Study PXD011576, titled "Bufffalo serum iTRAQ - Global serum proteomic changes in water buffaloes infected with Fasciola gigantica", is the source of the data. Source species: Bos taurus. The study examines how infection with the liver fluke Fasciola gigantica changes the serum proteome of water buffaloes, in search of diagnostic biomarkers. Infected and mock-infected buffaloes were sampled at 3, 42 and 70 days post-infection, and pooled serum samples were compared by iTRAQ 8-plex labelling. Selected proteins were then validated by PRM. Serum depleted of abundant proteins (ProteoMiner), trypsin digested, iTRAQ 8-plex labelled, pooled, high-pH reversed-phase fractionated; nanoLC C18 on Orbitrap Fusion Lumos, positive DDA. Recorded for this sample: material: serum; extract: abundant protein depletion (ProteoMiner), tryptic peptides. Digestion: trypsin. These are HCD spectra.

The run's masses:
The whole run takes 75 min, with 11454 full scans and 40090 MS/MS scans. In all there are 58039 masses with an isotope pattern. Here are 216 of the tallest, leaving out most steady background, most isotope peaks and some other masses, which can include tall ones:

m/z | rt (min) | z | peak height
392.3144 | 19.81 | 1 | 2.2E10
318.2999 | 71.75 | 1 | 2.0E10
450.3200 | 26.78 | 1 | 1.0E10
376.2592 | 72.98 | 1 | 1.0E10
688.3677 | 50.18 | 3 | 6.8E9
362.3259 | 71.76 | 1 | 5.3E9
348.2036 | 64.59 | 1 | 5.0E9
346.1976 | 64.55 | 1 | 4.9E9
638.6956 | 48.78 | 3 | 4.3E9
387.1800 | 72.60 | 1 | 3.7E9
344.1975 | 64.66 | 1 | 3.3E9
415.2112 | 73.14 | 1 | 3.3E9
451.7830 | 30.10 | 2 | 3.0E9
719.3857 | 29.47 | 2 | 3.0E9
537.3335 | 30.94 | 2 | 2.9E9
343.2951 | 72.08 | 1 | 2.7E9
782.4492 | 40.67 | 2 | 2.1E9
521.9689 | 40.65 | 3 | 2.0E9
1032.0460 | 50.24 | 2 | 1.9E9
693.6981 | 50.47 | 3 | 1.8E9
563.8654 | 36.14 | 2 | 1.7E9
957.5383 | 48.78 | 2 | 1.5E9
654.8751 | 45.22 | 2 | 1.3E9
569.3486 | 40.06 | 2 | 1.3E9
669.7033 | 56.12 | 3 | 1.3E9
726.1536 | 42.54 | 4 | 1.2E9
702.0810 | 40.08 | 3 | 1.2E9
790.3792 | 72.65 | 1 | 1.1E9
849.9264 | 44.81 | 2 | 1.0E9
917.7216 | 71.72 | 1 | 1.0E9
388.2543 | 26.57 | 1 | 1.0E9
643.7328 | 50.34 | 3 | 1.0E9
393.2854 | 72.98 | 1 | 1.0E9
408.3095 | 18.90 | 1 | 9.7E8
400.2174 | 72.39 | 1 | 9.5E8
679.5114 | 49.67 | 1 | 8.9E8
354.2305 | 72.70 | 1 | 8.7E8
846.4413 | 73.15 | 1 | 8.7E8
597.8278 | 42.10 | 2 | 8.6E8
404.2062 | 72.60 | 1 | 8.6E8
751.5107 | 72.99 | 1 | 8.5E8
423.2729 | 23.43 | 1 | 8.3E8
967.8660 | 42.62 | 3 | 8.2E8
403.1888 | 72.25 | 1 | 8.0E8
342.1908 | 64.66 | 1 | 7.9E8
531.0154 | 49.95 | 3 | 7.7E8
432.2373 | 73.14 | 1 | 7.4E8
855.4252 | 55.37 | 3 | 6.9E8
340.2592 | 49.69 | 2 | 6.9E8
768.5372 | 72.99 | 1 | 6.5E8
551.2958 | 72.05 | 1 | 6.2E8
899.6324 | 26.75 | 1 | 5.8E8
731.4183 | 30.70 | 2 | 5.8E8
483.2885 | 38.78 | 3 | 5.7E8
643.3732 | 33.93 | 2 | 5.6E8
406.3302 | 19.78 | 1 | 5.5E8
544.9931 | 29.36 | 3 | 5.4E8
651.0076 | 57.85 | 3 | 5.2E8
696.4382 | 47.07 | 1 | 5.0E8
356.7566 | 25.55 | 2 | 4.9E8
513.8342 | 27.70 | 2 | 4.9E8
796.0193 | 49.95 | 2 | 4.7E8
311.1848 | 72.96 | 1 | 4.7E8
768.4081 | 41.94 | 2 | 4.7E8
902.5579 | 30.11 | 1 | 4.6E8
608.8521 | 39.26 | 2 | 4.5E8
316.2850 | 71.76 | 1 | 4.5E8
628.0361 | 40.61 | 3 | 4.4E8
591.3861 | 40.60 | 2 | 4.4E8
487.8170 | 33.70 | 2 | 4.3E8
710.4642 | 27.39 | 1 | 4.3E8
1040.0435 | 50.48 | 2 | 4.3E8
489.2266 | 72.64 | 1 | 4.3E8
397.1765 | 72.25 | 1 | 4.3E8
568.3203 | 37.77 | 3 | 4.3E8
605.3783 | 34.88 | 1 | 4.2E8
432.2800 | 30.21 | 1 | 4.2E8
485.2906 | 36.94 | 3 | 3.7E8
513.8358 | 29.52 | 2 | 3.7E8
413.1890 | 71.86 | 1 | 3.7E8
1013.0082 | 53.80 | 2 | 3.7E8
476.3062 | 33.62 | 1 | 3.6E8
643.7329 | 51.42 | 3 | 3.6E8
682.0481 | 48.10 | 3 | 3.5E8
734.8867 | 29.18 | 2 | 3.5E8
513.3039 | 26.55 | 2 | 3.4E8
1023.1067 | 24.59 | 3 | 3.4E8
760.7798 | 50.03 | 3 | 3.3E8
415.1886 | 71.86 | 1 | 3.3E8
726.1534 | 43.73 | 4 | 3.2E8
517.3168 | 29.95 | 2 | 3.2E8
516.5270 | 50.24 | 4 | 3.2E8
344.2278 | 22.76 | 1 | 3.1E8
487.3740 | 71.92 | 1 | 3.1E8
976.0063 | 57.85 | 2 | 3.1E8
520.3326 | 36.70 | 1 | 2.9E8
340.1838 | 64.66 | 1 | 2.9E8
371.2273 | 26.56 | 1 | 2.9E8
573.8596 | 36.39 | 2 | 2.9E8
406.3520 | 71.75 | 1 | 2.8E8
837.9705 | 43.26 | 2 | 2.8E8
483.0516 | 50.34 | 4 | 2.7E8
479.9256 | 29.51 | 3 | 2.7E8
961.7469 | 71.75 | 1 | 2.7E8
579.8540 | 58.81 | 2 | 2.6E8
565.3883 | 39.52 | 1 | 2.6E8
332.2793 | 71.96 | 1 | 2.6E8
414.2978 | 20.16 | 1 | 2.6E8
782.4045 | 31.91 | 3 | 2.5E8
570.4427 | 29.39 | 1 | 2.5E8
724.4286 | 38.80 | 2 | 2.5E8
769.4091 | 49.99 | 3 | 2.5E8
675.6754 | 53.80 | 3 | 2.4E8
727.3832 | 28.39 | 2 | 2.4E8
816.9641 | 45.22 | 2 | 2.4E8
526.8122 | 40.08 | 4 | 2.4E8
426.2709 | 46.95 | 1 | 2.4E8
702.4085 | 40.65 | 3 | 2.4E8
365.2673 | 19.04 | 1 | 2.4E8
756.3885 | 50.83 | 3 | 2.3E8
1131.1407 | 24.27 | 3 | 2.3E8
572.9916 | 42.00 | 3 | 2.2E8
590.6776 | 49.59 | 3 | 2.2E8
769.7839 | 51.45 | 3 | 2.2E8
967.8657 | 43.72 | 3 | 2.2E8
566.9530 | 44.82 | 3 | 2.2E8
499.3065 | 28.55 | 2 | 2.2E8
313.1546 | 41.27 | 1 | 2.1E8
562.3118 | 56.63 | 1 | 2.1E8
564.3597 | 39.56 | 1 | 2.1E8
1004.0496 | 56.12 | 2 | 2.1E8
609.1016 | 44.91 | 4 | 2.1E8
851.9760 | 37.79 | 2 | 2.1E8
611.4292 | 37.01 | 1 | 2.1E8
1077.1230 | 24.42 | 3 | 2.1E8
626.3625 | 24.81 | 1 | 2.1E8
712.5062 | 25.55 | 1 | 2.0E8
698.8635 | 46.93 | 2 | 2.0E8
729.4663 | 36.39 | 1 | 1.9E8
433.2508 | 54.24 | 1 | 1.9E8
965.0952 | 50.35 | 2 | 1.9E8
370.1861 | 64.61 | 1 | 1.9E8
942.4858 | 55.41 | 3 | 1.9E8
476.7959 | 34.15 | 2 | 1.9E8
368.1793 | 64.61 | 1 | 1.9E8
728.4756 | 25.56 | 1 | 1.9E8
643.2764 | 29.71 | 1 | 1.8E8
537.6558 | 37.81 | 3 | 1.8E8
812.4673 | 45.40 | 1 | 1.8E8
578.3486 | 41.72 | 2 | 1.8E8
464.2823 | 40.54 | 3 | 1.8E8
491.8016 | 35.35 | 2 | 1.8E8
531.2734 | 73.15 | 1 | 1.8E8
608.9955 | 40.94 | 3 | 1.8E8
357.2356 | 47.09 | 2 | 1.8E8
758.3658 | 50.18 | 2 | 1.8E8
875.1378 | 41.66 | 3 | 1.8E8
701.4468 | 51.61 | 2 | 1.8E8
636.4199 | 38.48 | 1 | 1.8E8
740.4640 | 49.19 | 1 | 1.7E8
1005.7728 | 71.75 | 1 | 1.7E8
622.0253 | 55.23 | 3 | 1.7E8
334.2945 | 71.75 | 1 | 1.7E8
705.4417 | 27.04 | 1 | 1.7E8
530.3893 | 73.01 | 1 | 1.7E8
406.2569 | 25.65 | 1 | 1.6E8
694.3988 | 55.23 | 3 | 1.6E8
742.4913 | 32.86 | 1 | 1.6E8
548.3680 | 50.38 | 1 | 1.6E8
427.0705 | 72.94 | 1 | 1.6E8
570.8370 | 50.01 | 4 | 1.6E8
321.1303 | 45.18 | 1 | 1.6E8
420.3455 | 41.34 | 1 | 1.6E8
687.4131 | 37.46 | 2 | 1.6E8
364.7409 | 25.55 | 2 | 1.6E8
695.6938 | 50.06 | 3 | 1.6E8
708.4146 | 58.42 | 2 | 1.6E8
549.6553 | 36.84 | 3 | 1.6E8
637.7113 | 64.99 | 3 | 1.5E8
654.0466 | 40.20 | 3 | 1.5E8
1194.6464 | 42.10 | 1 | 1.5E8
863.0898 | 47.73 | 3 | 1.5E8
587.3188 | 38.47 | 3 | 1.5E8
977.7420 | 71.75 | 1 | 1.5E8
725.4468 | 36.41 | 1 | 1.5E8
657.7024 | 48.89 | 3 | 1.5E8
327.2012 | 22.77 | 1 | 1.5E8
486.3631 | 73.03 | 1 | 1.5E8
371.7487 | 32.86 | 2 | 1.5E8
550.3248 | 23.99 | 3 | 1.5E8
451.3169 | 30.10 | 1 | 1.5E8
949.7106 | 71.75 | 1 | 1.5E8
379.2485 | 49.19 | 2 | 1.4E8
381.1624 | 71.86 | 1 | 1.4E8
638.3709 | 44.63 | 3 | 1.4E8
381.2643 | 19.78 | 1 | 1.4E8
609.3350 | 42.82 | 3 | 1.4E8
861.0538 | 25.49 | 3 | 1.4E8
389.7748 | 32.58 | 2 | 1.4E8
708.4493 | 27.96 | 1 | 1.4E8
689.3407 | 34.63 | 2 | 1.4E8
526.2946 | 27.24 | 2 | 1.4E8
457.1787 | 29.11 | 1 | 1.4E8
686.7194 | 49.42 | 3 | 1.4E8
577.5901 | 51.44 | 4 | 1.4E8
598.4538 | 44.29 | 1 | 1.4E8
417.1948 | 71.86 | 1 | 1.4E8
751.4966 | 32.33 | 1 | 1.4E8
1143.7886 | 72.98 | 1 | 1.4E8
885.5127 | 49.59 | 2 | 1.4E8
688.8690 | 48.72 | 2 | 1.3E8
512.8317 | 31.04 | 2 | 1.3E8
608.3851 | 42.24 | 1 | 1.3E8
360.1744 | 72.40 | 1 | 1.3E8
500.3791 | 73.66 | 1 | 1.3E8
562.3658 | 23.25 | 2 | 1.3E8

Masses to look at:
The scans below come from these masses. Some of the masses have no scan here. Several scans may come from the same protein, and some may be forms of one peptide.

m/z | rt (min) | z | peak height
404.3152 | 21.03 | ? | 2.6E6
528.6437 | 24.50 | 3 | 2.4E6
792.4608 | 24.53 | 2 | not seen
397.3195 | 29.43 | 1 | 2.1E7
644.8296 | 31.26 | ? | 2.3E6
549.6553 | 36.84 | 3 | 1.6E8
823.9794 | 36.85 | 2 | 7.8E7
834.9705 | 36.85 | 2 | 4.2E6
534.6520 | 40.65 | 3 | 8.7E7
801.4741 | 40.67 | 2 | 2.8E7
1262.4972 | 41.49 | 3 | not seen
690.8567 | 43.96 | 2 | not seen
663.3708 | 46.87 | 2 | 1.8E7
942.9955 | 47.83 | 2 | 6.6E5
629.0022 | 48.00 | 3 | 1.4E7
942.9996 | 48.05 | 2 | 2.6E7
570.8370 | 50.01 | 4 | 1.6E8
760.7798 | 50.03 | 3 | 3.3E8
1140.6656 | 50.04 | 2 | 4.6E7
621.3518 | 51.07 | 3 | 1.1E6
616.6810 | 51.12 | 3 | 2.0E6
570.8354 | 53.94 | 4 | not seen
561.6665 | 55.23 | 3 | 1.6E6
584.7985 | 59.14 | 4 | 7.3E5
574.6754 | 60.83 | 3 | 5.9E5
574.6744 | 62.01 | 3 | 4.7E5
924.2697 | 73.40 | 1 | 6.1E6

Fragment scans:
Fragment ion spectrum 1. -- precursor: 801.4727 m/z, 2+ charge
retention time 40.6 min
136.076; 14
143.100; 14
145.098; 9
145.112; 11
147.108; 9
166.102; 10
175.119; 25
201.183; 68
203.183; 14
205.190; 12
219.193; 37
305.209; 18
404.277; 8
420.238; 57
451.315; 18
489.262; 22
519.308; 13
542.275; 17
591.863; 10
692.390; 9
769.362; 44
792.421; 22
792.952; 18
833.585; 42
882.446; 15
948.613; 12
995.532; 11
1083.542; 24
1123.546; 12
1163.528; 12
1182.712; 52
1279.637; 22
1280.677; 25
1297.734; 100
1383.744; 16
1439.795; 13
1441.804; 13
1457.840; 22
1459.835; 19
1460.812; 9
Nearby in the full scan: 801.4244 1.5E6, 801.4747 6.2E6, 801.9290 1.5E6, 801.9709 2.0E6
Identified fragments: y1 at 175.119 | y4 at 833.585 | y5 at 948.613 | y7 at 1182.712 | y7 2+ at 591.863 | b1 at 420.238 | b4 at 769.362 | b5 at 882.446 | b6 at 995.532 | b2-H2O at 489.262 | p-NH3 2+ at 792.952 | cleaved tag at 305.209
Interpretation: [iTRAQ8plex]-DSFDIIK[iTRAQ8plex]R, probability 99%
Protein: Fibulin-1 (FBLN1, A0A3Q1MJB2, Bos taurus)

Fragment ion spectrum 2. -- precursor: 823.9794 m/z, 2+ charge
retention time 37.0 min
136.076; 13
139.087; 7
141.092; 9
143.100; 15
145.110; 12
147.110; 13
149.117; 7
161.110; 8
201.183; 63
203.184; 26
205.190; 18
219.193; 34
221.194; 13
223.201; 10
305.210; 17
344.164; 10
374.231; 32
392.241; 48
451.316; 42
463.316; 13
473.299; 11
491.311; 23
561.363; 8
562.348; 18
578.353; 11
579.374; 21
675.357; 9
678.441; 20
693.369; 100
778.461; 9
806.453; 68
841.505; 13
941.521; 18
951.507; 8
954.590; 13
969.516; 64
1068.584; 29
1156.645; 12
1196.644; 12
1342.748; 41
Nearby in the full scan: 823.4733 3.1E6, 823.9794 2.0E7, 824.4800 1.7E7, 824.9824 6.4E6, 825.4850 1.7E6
Identified fragments: y1 at 451.316 | y2 at 579.374 | y3 at 678.441 | y4 at 841.505 | y5 at 954.590 | y7 at 1156.645 | b1 at 392.241 | b2 at 491.311 | b4 at 693.369 | b5 at 806.453 | b6 at 969.516 | b7 at 1068.584 | b8 at 1196.644 | y2-H2O at 561.363 | y2-NH3 at 562.348 | b2-H2O at 473.299 | b4-H2O at 675.357 | b6-H2O at 951.507 | a2 at 463.316 | a5 at 778.461 | a6 at 941.521 | imm Y at 136.076 | cleaved tag at 305.210
Interpretation: [iTRAQ8plex]-SVSDLYVQK[iTRAQ8plex], probability 99%
Protein: Serpin family D member 1 (SERPIND1, F6R4P6, Bos taurus)

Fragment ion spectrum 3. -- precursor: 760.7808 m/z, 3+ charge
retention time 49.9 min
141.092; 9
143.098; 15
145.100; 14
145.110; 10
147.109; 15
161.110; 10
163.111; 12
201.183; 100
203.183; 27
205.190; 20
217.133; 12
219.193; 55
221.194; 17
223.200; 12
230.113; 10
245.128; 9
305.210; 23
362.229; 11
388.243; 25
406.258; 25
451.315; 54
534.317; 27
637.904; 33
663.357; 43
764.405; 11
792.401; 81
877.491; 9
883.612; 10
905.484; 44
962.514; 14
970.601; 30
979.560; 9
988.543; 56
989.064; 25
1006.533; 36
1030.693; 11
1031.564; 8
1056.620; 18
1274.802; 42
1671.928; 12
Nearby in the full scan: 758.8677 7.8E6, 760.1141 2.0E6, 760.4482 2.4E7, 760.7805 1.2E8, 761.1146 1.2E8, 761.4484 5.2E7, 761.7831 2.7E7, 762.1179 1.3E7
Identified fragments: y1 at 451.315 | y2 at 883.612 | y3 at 1030.693 | y5 at 1274.802 | y5 2+ at 637.904 | b1 at 406.258 | b2 at 534.317 | b3 at 663.357 | b4 at 792.401 | b5 at 905.484 | b6 at 1006.533 | a4 at 764.405 | a5 at 877.491 | int(PF-CO) at 217.133 | int(PF) at 245.128 | cleaved tag at 305.210
Interpretation: [iTRAQ8plex]-TQEELTPFFK[iTRAQ8plex]K[iTRAQ8plex], probability 99%
Protein: Apolipoprotein A-II (APOA2, P81644, Bos taurus)

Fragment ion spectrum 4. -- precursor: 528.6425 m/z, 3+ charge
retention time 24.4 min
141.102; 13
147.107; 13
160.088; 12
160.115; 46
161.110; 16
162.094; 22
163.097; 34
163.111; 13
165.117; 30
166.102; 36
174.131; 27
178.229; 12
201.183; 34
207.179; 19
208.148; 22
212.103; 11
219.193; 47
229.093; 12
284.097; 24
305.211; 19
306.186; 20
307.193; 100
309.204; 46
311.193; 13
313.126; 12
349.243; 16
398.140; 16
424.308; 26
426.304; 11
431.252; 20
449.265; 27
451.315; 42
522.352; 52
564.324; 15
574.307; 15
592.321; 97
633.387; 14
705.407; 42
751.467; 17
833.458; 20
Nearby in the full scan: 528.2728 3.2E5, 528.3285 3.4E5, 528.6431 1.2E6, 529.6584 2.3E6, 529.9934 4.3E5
Identified fragments: y1 at 451.315 | y2 at 522.352 | y4 at 751.467 | b2 at 449.265 | b3 at 592.321 | b4 at 705.407 | b5 at 833.458 | y3-NH3 at 633.387 | b2-H2O at 431.252 | b3-H2O at 574.307 | a3 at 564.324 | cleaved tag at 305.211
Interpretation: [iTRAQ8plex]-GSE[Methyl]LQTQAK[iTRAQ8plex], probability 90%
Protein: Apolipoprotein A-II (APOA2, P81644, Bos taurus)

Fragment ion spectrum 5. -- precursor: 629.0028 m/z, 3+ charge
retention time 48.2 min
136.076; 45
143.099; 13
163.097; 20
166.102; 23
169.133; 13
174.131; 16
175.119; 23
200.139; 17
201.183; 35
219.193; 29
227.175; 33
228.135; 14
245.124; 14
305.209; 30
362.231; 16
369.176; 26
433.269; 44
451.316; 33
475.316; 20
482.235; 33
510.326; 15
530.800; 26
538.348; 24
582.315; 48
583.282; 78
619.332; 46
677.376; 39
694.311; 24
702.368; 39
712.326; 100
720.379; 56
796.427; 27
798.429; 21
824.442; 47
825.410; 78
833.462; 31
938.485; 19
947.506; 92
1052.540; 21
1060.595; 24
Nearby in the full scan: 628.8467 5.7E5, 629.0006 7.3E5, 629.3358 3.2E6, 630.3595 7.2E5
Identified fragments: y1 at 175.119 | y4 at 482.235 | y5 at 583.282 | y6 at 712.326 | y7 at 825.410 | y8 at 938.485 | y9 at 1052.540 | b1 at 433.269 | b3 at 619.332 | b4 at 720.379 | b5 at 833.462 | b6 at 947.506 | b7 at 1060.595 | y2-NH3 at 245.124 | y6-H2O at 694.311 | b4-H2O at 702.368 | int(LN-CO) at 200.139 | int(LL) at 227.175 | int(LN) at 228.135 | imm Y at 136.076
Interpretation: [iTRAQ8plex]-QGETLNLLETGYSR, probability 99%
Protein: Extracellular matrix protein 1 (ECM1, A0ABI0P3X9, Bos taurus)

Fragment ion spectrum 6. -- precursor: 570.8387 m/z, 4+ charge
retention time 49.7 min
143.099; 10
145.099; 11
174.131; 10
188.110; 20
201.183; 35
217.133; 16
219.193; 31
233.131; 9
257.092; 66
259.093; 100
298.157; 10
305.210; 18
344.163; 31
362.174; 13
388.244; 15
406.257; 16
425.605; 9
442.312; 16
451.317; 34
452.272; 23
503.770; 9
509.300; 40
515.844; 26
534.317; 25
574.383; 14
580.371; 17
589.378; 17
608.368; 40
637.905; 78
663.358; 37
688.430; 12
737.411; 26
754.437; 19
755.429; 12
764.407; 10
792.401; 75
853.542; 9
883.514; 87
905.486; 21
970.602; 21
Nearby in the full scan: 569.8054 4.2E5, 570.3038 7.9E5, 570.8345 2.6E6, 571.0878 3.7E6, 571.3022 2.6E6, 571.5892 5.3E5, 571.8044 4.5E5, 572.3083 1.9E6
Same neutral mass as scan 3, at another charge and at about the same time. Recurring here: scan 3's b1, b2, b3, b4, b5, y1 and y5 2+.
Identified fragments: y1 at 451.317 | y2 2+ at 442.312 | y3 2+ at 515.844 | y4 2+ at 589.378 | y5 2+ at 637.905 | y5 3+ at 425.605 | y6 2+ at 688.430 | b1 at 406.257 | b2 at 534.317 | b3 at 663.358 | b4 at 792.401 | b5 at 905.486 | a4 at 764.407 | cleaved tag at 305.210
Interpretation: [iTRAQ8plex]-TQEELTPFFK[iTRAQ8plex]K[iTRAQ8plex], probability 99%
Protein: Apolipoprotein A-II (APOA2, P81644, Bos taurus)

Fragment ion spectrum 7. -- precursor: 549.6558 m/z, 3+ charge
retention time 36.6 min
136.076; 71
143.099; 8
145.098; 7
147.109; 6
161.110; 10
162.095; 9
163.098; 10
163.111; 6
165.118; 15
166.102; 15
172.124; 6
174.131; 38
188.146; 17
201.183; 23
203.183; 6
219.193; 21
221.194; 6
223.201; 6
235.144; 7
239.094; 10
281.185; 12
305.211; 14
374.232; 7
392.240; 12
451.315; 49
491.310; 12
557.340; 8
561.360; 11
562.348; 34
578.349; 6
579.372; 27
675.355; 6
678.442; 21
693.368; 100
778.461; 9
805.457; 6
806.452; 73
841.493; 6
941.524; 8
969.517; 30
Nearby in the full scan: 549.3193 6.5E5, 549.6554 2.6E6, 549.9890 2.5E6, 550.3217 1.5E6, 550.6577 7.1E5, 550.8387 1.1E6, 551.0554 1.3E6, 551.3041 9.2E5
The same neutral mass as scan 2, at another charge and at about the same time. Shared peaks include scan 2's b2, b4, b5, b6, y1, y2, y3 and y4.
Identified fragments: y1 at 451.315 | y2 at 579.372 | y3 at 678.442 | y4 at 841.493 | b1 at 392.240 | b2 at 491.310 | b3 at 578.349 | b4 at 693.368 | b5 at 806.452 | b6 at 969.517 | y2-H2O at 561.360 | y2-NH3 at 562.348 | b4-H2O at 675.355 | a5 at 778.461 | a6 at 941.524 | imm Y at 136.076 | cleaved tag at 305.211
Interpretation: [iTRAQ8plex]-SVSDLYVQK[iTRAQ8plex], probability 99%
Protein: Serpin family D member 1 (SERPIND1, F6R4P6, Bos taurus)

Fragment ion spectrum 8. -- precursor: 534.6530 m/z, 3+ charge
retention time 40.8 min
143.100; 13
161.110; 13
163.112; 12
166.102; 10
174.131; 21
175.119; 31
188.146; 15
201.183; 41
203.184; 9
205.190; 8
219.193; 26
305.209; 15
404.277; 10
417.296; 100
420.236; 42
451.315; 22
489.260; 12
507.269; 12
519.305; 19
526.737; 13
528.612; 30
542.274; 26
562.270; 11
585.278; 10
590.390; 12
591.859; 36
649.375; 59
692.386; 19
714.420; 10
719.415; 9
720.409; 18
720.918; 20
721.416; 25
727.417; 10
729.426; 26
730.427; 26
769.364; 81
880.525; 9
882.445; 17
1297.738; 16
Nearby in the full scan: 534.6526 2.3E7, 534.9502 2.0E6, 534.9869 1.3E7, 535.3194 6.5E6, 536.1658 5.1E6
The same neutral mass as scan 1, in a different charge state and at about the same time. Shared peaks include that scan's b1, b4, b5, y1 and y7 2+.
Identified fragments: y1 at 175.119 | y4 2+ at 417.296 | y7 2+ at 591.859 | b1 at 420.236 | b2 at 507.269 | b4 at 769.364 | b5 at 882.445 | b7 2+ at 714.420 | y2-NH3 at 590.390 | b2-H2O at 489.260 | cleaved tag at 305.209
Interpretation: [iTRAQ8plex]-DSFDIIK[iTRAQ8plex]R, probability 99%
Protein: Fibulin-1 (FBLN1, A0A3Q1MJB2, Bos taurus)

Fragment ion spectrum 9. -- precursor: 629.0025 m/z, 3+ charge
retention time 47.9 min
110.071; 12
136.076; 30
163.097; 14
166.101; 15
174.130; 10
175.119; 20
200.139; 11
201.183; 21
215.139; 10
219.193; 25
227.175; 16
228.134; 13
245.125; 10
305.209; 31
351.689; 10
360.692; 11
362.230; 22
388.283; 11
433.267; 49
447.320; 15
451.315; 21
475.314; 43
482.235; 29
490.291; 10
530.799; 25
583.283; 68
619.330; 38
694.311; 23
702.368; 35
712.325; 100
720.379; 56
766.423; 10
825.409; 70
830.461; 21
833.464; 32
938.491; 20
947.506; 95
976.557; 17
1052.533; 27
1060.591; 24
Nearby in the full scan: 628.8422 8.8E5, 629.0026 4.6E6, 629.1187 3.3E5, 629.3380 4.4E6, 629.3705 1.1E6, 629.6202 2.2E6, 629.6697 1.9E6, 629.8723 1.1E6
The same precursor as scan 5 and at about the same time. Recurring here: scan 5's b7, y1, y4, y5, y6, y7, y8 and y9.
Identified fragments: y1 at 175.119 | y4 at 482.235 | y5 at 583.283 | y6 at 712.325 | y7 at 825.409 | y8 at 938.491 | y9 at 1052.533 | b1 at 433.267 | b2 at 490.291 | b3 at 619.330 | b4 at 720.379 | b5 at 833.464 | b6 at 947.506 | b7 at 1060.591 | y2-NH3 at 245.125 | y6-H2O at 694.311 | b4-H2O at 702.368 | int(LN-CO) at 200.139 | int(TL) at 215.139 | int(LL) at 227.175 | int(LN) at 228.134 | imm Y at 136.076
Interpretation: [iTRAQ8plex]-QGETLNLLETGYSR, probability 99%
Protein: Extracellular matrix protein 1 (ECM1, A0ABI0P3X9, Bos taurus)

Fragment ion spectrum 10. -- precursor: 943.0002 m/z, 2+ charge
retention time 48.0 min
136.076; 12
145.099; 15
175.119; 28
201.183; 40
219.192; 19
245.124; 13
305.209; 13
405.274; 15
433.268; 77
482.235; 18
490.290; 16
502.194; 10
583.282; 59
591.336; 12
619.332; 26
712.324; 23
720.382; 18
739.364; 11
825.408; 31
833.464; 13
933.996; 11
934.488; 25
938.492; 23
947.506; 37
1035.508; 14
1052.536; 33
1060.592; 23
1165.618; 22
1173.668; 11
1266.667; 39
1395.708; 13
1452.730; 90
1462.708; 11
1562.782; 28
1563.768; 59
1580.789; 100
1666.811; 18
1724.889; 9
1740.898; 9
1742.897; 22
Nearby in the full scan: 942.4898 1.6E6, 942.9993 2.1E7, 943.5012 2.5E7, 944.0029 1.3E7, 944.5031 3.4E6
The same neutral mass as scan 9, in a different charge state and at about the same time. The peaks in common include that scan's b7, y1, y4, y5, y6, y7, y8 and y9.
Identified fragments: y1 at 175.119 | y4 at 482.235 | y5 at 583.282 | y6 at 712.324 | y7 at 825.408 | y8 at 938.492 | y9 at 1052.536 | y10 at 1165.618 | y11 at 1266.667 | y12 at 1395.708 | y13 at 1452.730 | b1 at 433.268 | b2 at 490.290 | b3 at 619.332 | b4 at 720.382 | b5 at 833.464 | b6 at 947.506 | b7 at 1060.592 | b8 at 1173.668 | y2-NH3 at 245.124 | y9-NH3 at 1035.508 | a1 at 405.274 | a3 at 591.336 | p-H2O 2+ at 933.996 | p-NH3 2+ at 934.488 | imm Y at 136.076
Interpretation: [iTRAQ8plex]-QGETLNLLETGYSR, probability 99%
Protein: Extracellular matrix protein 1 (ECM1, A0ABI0P3X9, Bos taurus)

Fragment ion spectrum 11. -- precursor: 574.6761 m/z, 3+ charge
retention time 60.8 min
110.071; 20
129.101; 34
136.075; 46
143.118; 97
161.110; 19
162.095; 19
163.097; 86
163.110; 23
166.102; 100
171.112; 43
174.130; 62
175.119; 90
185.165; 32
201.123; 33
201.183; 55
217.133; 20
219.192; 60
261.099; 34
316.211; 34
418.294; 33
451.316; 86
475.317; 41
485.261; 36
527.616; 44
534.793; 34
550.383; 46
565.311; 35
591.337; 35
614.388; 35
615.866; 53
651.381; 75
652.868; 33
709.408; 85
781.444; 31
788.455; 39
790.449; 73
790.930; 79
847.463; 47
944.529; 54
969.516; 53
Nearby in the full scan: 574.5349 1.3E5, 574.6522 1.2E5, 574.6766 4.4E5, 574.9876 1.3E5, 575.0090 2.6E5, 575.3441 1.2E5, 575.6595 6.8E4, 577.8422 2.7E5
Identified fragments: y1 at 175.119 | y7 at 847.463 | y8 at 944.529 | y11 2+ at 652.868 | b1 at 418.294 | b2 at 475.317 | b3 2+ at 316.211 | b8 2+ at 615.866 | b9 2+ at 651.381 | b3-NH3 at 614.388
Interpretation: [iTRAQ8plex]-LGRFPQVQAFVR, probability 99%
Protein: Selenoprotein F (SELENOF, A8YXY3, Bos taurus)

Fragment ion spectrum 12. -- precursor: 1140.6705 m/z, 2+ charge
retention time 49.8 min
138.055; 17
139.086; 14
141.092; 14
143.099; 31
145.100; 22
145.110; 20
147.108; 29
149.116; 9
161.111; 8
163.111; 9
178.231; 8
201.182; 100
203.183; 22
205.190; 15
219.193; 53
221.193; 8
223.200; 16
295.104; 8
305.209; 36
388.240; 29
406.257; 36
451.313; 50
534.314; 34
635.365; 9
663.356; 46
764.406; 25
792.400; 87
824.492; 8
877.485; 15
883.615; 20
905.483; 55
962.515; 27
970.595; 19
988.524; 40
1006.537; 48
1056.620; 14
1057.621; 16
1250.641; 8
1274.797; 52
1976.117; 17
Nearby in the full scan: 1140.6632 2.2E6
The same neutral mass as scan 6, in a different charge state and at about the same time. Recurring here: scan 6's b1, b2, b3, b4, b5 and y1.
Identified fragments: y1 at 451.313 | y2 at 883.615 | y5 at 1274.797 | b1 at 406.257 | b2 at 534.314 | b3 at 663.356 | b4 at 792.400 | b5 at 905.483 | b6 at 1006.537 | b8 at 1250.641 | b6-H2O at 988.524 | a3 at 635.365 | a4 at 764.406 | a5 at 877.485 | int(PFFK[iTRAQ8plex]) at 824.492 | cleaved tag at 305.209
Interpretation: [iTRAQ8plex]-TQEELTPFFK[iTRAQ8plex]K[iTRAQ8plex], probability 99%
Protein: Apolipoprotein A-II (APOA2, P81644, Bos taurus)

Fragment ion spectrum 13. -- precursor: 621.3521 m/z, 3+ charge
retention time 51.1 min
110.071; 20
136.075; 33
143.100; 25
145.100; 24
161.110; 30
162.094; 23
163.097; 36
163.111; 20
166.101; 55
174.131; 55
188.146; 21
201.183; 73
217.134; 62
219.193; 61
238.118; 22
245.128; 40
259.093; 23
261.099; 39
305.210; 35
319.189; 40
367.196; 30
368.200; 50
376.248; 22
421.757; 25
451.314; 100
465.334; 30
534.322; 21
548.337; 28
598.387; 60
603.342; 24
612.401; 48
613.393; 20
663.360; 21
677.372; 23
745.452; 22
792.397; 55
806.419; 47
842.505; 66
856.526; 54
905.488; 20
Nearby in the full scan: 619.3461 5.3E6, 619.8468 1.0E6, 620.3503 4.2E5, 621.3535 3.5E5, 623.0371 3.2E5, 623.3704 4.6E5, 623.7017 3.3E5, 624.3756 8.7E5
Identified fragments: y1 at 451.314 | y2 at 598.387 | y3 at 745.452 | y4 at 842.505 | y4 2+ at 421.757 | b2 at 534.322 | b3 at 663.360 | b4 at 806.419 | cleaved tag at 305.210
Interpretation: [iTRAQ8plex]-TQEE[Methyl]LTPFFK[iTRAQ8plex], probability 45% or [iTRAQ8plex]-TQE[Methyl]ELTPFFK[iTRAQ8plex], probability 25%
These differ only in where the modification sits.
Protein: Apolipoprotein A-II (APOA2, P81644, Bos taurus), if the peptide is right

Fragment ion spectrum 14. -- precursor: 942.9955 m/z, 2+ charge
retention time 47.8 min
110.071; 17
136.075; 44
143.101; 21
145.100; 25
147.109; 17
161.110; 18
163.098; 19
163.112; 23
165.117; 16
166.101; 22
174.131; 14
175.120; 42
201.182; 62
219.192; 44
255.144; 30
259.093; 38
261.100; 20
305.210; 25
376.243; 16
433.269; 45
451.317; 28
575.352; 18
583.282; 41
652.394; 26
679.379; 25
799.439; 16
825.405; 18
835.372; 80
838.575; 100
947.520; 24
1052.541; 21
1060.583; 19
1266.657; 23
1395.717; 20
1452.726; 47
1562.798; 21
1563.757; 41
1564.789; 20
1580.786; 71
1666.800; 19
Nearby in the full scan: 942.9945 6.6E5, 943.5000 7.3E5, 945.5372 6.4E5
Same neutral mass as scan 9, at another charge and at about the same time. The peaks in common include scan 9's b1, b6, b7, y1, y5, y7 and y9.
Identified fragments: y1 at 175.120 | y5 at 583.282 | y7 at 825.405 | y9 at 1052.541 | y11 at 1266.657 | y12 at 1395.717 | y13 at 1452.726 | b1 at 433.269 | b6 at 947.520 | b7 at 1060.583 | imm Y at 136.075 | cleaved tag at 305.210
Interpretation: [iTRAQ8plex]-QGETLNLLETGYSR, probability 99%
Protein: Extracellular matrix protein 1 (ECM1, A0ABI0P3X9, Bos taurus)

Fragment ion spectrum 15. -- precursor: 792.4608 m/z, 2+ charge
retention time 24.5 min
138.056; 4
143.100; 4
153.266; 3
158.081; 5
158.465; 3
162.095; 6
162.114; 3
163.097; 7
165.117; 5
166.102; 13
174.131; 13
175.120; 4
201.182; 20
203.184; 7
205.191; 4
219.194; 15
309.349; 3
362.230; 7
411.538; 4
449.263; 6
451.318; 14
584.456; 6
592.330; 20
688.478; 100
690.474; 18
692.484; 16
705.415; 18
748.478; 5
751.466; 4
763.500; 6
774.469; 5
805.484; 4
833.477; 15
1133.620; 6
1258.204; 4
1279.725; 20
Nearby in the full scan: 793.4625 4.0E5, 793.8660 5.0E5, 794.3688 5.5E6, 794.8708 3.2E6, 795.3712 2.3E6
Same neutral mass as scan 4, at another charge and at about the same time. Recurring here: that scan's b2, b3, b4, b5, y1 and y4.
Identified fragments: y1 at 451.318 | y4 at 751.466 | b1 at 362.230 | b2 at 449.263 | b3 at 592.330 | b4 at 705.415 | b5 at 833.477 | b8 at 1133.620
Interpretation: [iTRAQ8plex]-GSE[Methyl]LQTQAK[iTRAQ8plex], probability 90%
Protein: Apolipoprotein A-II (APOA2, P81644, Bos taurus)

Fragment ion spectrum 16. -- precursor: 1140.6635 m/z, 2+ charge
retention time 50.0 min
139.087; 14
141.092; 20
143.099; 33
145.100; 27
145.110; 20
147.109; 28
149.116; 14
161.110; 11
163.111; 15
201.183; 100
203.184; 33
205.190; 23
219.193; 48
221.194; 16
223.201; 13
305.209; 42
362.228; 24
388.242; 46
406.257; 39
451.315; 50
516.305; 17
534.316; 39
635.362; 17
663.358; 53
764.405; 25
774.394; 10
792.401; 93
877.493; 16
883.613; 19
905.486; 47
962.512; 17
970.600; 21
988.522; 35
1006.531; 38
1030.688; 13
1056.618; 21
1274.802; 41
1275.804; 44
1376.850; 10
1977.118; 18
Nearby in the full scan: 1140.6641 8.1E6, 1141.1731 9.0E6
The same neutral mass as scan 3, in a different charge state and at about the same time. The peaks in common include scan 3's b3, b4, b5, b6, y1, y2, y3 and y5.
Identified fragments: y1 at 451.315 | y2 at 883.613 | y3 at 1030.688 | y5 at 1274.802 | b1 at 406.257 | b2 at 534.316 | b3 at 663.358 | b4 at 792.401 | b5 at 905.486 | b6 at 1006.531 | b2-H2O at 516.305 | b4-H2O at 774.394 | b6-H2O at 988.522 | a3 at 635.362 | a4 at 764.405 | a5 at 877.493 | cleaved tag at 305.209 | y5 isotope at 1275.804
Interpretation: [iTRAQ8plex]-TQEELTPFFK[iTRAQ8plex]K[iTRAQ8plex], probability 99%
Protein: Apolipoprotein A-II (APOA2, P81644, Bos taurus)

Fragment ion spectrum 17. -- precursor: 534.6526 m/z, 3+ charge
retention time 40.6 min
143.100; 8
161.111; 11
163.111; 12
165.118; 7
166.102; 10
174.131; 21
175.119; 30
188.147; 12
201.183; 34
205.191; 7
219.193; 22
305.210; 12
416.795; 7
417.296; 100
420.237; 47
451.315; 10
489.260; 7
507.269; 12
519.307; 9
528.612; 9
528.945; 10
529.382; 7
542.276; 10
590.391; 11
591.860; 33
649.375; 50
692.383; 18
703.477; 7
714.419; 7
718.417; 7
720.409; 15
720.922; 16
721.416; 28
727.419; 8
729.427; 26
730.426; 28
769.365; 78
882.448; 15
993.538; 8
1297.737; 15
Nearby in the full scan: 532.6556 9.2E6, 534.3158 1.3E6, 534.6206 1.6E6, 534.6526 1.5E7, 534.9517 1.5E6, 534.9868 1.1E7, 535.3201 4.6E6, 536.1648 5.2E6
Same precursor as scan 8 and at about the same time. Shared peaks include that scan's b1, b2, b4, b5, b7 2+, y1, y4 2+ and y7 2+.
Identified fragments: y1 at 175.119 | y4 2+ at 417.296 | y7 2+ at 591.860 | b1 at 420.237 | b2 at 507.269 | b4 at 769.365 | b5 at 882.448 | b7 2+ at 714.419 | y2-NH3 at 590.391 | y3-NH3 at 703.477 | b2-H2O at 489.260 | cleaved tag at 305.210
Interpretation: [iTRAQ8plex]-DSFDIIK[iTRAQ8plex]R, probability 99%
Protein: Fibulin-1 (FBLN1, A0A3Q1MJB2, Bos taurus)

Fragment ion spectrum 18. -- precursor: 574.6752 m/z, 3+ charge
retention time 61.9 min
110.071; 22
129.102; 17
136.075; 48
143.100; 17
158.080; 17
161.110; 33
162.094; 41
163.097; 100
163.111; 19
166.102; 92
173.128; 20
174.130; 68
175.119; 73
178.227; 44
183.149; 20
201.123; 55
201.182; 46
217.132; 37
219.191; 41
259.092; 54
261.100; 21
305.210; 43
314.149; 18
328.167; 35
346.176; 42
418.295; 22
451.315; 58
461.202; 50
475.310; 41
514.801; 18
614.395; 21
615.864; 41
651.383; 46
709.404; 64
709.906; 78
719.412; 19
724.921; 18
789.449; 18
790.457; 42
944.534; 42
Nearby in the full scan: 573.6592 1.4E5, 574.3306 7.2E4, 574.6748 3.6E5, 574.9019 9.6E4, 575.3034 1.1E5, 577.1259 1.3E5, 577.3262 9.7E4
The same precursor as scan 11. Shared peaks include that scan's b1, b2, b8 2+, b9 2+, y1 and y8.
Identified fragments: y1 at 175.119 | y6 at 719.412 | y8 at 944.534 | b1 at 418.295 | b2 at 475.310 | b8 2+ at 615.864 | b9 2+ at 651.383 | b10 2+ at 724.921 | b3-NH3 at 614.395 | cleaved tag at 305.210
Interpretation: [iTRAQ8plex]-LGRFPQVQAFVR, probability 99%
Protein: Selenoprotein F (SELENOF, A8YXY3, Bos taurus)

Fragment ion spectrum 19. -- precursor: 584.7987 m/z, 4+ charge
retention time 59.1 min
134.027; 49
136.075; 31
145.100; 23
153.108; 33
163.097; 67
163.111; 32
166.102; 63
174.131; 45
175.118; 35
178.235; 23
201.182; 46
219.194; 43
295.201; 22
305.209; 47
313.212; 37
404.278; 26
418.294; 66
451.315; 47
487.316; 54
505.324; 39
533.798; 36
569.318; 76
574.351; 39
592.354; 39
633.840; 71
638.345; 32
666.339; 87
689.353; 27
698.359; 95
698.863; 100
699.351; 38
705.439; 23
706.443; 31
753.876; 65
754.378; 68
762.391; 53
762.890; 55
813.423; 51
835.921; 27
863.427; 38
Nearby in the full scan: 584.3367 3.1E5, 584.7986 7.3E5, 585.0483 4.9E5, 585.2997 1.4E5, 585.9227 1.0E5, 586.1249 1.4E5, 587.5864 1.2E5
Identified fragments: y1 at 175.118 | y8 2+ at 533.798 | y9 2+ at 569.318 | y10 2+ at 633.840 | y11 2+ at 698.359 | y13 2+ at 835.921 | b1 at 418.294 | b2 at 505.324 | b3 at 666.339 | b4 at 813.423 | b10 2+ at 762.391 | y5-NH3 at 699.351 | y11-H2O 2+ at 689.353 | b2-H2O at 487.316 | b10-NH3 2+ at 753.876 | a3 at 638.345 | imm Y at 136.075 | y11 2+ isotope at 698.863 | b10-NH3 2+ isotope at 754.378 | b10 2+ isotope at 762.890
Interpretation: [+304.2054]-LSC[+58.0055]FQEEAPRPHYQLR, probability 90%
Protein: Extracellular matrix protein 1 (ECM1, A0ABI0P3X9, Bos taurus)

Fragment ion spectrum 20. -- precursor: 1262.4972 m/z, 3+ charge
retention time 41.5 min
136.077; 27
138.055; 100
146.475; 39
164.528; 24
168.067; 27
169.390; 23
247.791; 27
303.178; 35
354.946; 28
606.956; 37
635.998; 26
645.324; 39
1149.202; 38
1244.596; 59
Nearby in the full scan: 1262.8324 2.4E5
Identified fragments: -
Interpretation: no reliable match

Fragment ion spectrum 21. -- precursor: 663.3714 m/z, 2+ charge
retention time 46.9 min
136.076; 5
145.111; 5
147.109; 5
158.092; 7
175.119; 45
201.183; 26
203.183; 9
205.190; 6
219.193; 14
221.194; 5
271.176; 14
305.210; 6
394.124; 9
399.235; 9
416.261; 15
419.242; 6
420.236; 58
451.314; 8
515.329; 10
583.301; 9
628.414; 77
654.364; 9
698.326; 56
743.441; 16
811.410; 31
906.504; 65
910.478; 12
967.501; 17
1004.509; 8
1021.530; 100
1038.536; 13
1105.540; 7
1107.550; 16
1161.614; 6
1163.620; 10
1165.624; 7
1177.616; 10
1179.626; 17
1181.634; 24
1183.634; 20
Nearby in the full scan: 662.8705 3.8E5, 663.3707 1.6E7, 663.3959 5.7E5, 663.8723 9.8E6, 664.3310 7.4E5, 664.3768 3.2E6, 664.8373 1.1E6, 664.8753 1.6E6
Identified fragments: y1 at 175.119 | y4 at 416.261 | y5 at 515.329 | y6 at 628.414 | y7 at 743.441 | y8 at 906.504 | b1 at 420.236 | b2 at 583.301 | b3 at 698.326 | b4 at 811.410 | b5 at 910.478 | b6 at 967.501 | b7 at 1038.536 | y1-NH3 at 158.092 | y2-NH3 at 271.176 | y4-NH3 at 399.235 | p-H2O 2+ at 654.364 | imm Y at 136.076 | cleaved tag at 305.210
Interpretation: [iTRAQ8plex]-DYDLVGALR, probability 99%
Protein: Serpin family D member 1 (SERPIND1, F6R4P6, Bos taurus)

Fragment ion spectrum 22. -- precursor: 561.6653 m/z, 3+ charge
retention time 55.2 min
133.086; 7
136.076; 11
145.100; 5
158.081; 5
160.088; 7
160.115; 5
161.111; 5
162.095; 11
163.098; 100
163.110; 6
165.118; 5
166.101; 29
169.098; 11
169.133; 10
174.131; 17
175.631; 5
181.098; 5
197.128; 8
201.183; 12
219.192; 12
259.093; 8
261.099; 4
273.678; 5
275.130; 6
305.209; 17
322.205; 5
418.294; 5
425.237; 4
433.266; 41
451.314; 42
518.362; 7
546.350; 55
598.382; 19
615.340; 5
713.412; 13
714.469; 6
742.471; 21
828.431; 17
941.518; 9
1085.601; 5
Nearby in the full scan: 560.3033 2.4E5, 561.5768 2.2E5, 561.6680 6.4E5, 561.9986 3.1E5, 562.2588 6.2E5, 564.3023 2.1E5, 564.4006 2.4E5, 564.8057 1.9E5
Identified fragments: y1 at 451.314 | y2 at 598.382 | y3 at 713.412 | y4 at 828.431 | y5 at 941.518 | b1 at 433.266 | b2 at 546.350 | b4 at 742.471 | b7 at 1085.601 | a2 at 518.362 | int(PV-CO) at 169.133 | int(PV) at 197.128 | int(PVLD) at 425.237 | cleaved tag at 305.209
Interpretation: [iTRAQ8plex]-QLPVLDDFK[iTRAQ8plex], probability 99%
Protein: Serpin family D member 1 (SERPIND1, F6R4P6, Bos taurus)

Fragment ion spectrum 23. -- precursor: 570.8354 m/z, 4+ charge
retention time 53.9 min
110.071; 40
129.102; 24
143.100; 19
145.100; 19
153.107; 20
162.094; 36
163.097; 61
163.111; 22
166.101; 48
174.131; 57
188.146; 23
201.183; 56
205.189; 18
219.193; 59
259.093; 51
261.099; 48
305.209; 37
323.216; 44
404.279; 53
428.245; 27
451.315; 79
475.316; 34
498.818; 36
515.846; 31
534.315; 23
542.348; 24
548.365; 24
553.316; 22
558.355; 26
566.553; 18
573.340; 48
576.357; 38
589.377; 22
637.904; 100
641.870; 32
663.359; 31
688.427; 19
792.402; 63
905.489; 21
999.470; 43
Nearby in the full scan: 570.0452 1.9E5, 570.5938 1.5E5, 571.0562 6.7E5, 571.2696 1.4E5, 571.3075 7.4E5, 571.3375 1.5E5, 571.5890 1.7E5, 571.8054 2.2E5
Same neutral mass as scan 16, at another charge, but 4 min later. Recurring here: scan 16's b2, b3, b4, b5 and y1.
Identified fragments: y1 at 451.315 | y3 2+ at 515.846 | y4 2+ at 589.377 | y5 2+ at 637.904 | y6 2+ at 688.427 | b2 at 534.315 | b3 at 663.359 | b4 at 792.402 | b5 at 905.489 | cleaved tag at 305.209
Interpretation: [iTRAQ8plex]-TQEELTPFFK[iTRAQ8plex]K[iTRAQ8plex], probability 99%
Protein: Apolipoprotein A-II (APOA2, P81644, Bos taurus)

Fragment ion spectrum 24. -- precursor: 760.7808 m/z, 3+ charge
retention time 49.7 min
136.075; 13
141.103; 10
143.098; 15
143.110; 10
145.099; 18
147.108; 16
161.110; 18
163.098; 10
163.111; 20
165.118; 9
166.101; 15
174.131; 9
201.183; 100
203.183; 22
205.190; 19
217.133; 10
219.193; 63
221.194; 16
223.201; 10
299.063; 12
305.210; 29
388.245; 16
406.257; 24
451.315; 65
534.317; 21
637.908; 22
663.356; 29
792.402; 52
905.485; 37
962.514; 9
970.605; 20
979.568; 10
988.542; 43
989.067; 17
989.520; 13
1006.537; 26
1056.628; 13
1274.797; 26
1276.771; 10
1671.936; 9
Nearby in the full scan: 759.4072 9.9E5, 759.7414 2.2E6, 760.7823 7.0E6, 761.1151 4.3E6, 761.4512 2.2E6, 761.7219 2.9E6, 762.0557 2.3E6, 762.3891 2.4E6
Same precursor as scan 3 and at about the same time. Shared peaks include that scan's b2, b3, b4, b5, b6, y1, y5 and y5 2+.
Identified fragments: y1 at 451.315 | y5 at 1274.797 | y5 2+ at 637.908 | b1 at 406.257 | b2 at 534.317 | b3 at 663.356 | b4 at 792.402 | b5 at 905.485 | b6 at 1006.537 | b6-H2O at 988.542 | b6-NH3 at 989.520 | cleaved tag at 305.210
Interpretation: [iTRAQ8plex]-TQEELTPFFK[iTRAQ8plex]K[iTRAQ8plex], probability 99%
Protein: Apolipoprotein A-II (APOA2, P81644, Bos taurus)

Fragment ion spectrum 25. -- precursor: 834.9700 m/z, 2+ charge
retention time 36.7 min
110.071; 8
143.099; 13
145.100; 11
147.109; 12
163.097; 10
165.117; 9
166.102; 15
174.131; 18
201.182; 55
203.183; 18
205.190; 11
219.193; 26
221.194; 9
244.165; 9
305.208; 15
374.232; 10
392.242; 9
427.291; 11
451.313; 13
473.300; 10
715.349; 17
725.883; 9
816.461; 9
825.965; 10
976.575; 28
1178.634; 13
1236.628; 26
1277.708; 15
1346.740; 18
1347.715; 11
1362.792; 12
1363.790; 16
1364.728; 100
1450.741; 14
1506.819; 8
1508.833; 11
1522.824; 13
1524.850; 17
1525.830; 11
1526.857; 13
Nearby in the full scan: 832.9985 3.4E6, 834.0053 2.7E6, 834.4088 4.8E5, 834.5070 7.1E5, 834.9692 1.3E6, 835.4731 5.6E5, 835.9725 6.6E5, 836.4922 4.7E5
Identified fragments: y1 at 451.313 | y7 at 1178.634 | y8 at 1277.708 | b1 at 392.242 | b4 at 715.349 | b2-H2O at 473.300 | p-H2O 2+ at 825.965 | cleaved tag at 305.208
Interpretation: [iTRAQ8plex]-SVSDLYVQK[iTRAQ8plex] with a sodium ion in place of a proton (+21.982 Da); the site is not settled, probability 40% or [iTRAQ8plex]-SVENQAERK[iTRAQ8plex], probability 10%
More than one sequence is compatible with the scan.
Protein: Serpin family D member 1 (SERPIND1, F6R4P6, Bos taurus), if the peptide is right

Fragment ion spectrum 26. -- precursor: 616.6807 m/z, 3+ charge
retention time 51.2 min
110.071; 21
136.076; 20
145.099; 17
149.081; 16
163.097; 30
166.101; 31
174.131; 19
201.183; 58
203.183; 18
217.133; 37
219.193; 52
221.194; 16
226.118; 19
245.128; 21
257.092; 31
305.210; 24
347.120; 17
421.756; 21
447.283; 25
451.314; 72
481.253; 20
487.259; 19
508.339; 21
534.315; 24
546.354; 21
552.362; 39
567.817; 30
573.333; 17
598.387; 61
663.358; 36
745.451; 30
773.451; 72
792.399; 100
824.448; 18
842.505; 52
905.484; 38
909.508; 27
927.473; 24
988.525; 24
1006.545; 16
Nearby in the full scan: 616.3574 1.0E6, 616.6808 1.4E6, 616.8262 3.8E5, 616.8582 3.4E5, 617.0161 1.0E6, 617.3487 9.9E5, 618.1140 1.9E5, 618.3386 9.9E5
Against scan 16, the neutral mass is about 432.29 Da lighter. Recurring here: scan 16's b2, b3, b4, b5 and y1. Moved by the same mass: that scan's y3 to 598.387 (y2 here), y5 to 842.505 (y4 here).
Identified fragments: y1 at 451.314 | y2 at 598.387 | y3 at 745.451 | y4 at 842.505 | y4 2+ at 421.756 | b2 at 534.315 | b3 at 663.358 | b4 at 792.399 | b5 at 905.484 | b6-H2O at 988.525 | cleaved tag at 305.210
Interpretation: [iTRAQ8plex]-TQEELTPFFK[iTRAQ8plex], probability 99%
Protein: Apolipoprotein A-II (APOA2, P81644, Bos taurus)

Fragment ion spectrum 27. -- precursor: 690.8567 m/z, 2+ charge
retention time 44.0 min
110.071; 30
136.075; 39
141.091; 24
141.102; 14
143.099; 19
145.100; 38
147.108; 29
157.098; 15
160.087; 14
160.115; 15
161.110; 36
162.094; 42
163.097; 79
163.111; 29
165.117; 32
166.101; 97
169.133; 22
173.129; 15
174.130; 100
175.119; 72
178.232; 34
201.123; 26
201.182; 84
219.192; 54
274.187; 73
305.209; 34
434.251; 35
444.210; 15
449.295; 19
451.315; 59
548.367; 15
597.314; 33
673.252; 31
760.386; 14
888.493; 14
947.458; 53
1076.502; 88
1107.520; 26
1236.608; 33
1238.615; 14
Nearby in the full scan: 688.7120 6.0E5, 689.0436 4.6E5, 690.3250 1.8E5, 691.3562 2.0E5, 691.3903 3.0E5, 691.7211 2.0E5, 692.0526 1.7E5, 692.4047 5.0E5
Identified fragments: y1 at 175.119 | y2 at 274.187 | y7 at 947.458 | b1 at 434.251 | b2 at 597.314 | b3 at 760.386 | b6 at 1107.520 | imm Y at 136.075 | cleaved tag at 305.209
Interpretation: [iTRAQ8plex]-EYYFAEVR, probability 95%
Protein: Serpin family D member 1 (SERPIND1, F6R4P6, Bos taurus)

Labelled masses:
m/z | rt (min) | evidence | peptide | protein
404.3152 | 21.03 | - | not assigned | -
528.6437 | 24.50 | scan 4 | [iTRAQ8plex]-GSE[Methyl]LQTQAK[iTRAQ8plex] | APOA2
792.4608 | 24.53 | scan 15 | [iTRAQ8plex]-GSE[Methyl]LQTQAK[iTRAQ8plex] | APOA2
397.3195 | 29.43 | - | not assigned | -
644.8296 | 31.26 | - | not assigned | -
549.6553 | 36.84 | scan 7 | [iTRAQ8plex]-SVSDLYVQK[iTRAQ8plex] | SERPIND1
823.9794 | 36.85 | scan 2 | [iTRAQ8plex]-SVSDLYVQK[iTRAQ8plex] | SERPIND1
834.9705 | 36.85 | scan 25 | [iTRAQ8plex]-SVSDLYVQK[iTRAQ8plex] with a sodium ion in place of a proton (+21.982 Da); the site is not settled (only a guess) | SERPIND1, if the peptide is right
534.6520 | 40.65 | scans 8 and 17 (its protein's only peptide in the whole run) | [iTRAQ8plex]-DSFDIIK[iTRAQ8plex]R | FBLN1 (rests on one peptide)
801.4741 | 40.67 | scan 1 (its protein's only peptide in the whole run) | [iTRAQ8plex]-DSFDIIK[iTRAQ8plex]R | FBLN1 (rests on one peptide)
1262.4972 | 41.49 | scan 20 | not assigned | -
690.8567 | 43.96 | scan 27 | [iTRAQ8plex]-EYYFAEVR | SERPIND1
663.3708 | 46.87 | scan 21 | [iTRAQ8plex]-DYDLVGALR | SERPIND1
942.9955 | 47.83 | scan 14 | [iTRAQ8plex]-QGETLNLLETGYSR | ECM1
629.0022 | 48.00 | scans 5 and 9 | [iTRAQ8plex]-QGETLNLLETGYSR | ECM1
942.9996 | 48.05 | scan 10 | [iTRAQ8plex]-QGETLNLLETGYSR | ECM1
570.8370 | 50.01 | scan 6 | [iTRAQ8plex]-TQEELTPFFK[iTRAQ8plex]K[iTRAQ8plex] | APOA2
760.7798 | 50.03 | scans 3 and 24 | [iTRAQ8plex]-TQEELTPFFK[iTRAQ8plex]K[iTRAQ8plex] | APOA2
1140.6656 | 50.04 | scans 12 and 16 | [iTRAQ8plex]-TQEELTPFFK[iTRAQ8plex]K[iTRAQ8plex] | APOA2
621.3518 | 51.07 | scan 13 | [iTRAQ8plex]-TQEE[Methyl]LTPFFK[iTRAQ8plex] (only a guess) | APOA2, if the peptide is right
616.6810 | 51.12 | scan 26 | [iTRAQ8plex]-TQEELTPFFK[iTRAQ8plex] | APOA2
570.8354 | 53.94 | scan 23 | [iTRAQ8plex]-TQEELTPFFK[iTRAQ8plex]K[iTRAQ8plex] | APOA2
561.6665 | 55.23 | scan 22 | [iTRAQ8plex]-QLPVLDDFK[iTRAQ8plex] | SERPIND1
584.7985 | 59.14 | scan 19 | [+304.2054]-LSC[+58.0055]FQEEAPRPHYQLR | ECM1
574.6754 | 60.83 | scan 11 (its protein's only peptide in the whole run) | [iTRAQ8plex]-LGRFPQVQAFVR | SELENOF (rests on one peptide)
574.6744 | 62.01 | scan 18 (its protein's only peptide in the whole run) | [iTRAQ8plex]-LGRFPQVQAFVR | SELENOF (rests on one peptide)
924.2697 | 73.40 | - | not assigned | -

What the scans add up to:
- Scans 2, 7, 21, 22 and 27: 4 peptides of Serpin family D member 1 (SERPIND1, F6R4P6, Bos taurus). These scans cover residues 287-304, 309-316 and 469-477 of its 566 residues. Scan 25 may belong here too.
- Scans 3, 4, 6, 12, 15, 16, 23, 24 and 26: 3 peptides of Apolipoprotein A-II (APOA2, P81644, Bos taurus). These scans cover residues 54-62 and 68-78 of its 100 residues. Scan 13 may belong here too.
- Scans 5, 9, 10, 14 and 19: 2 peptides of Extracellular matrix protein 1 (ECM1, A0ABI0P3X9, Bos taurus). These scans cover residues 240-253 and 301-316 of its 574 residues.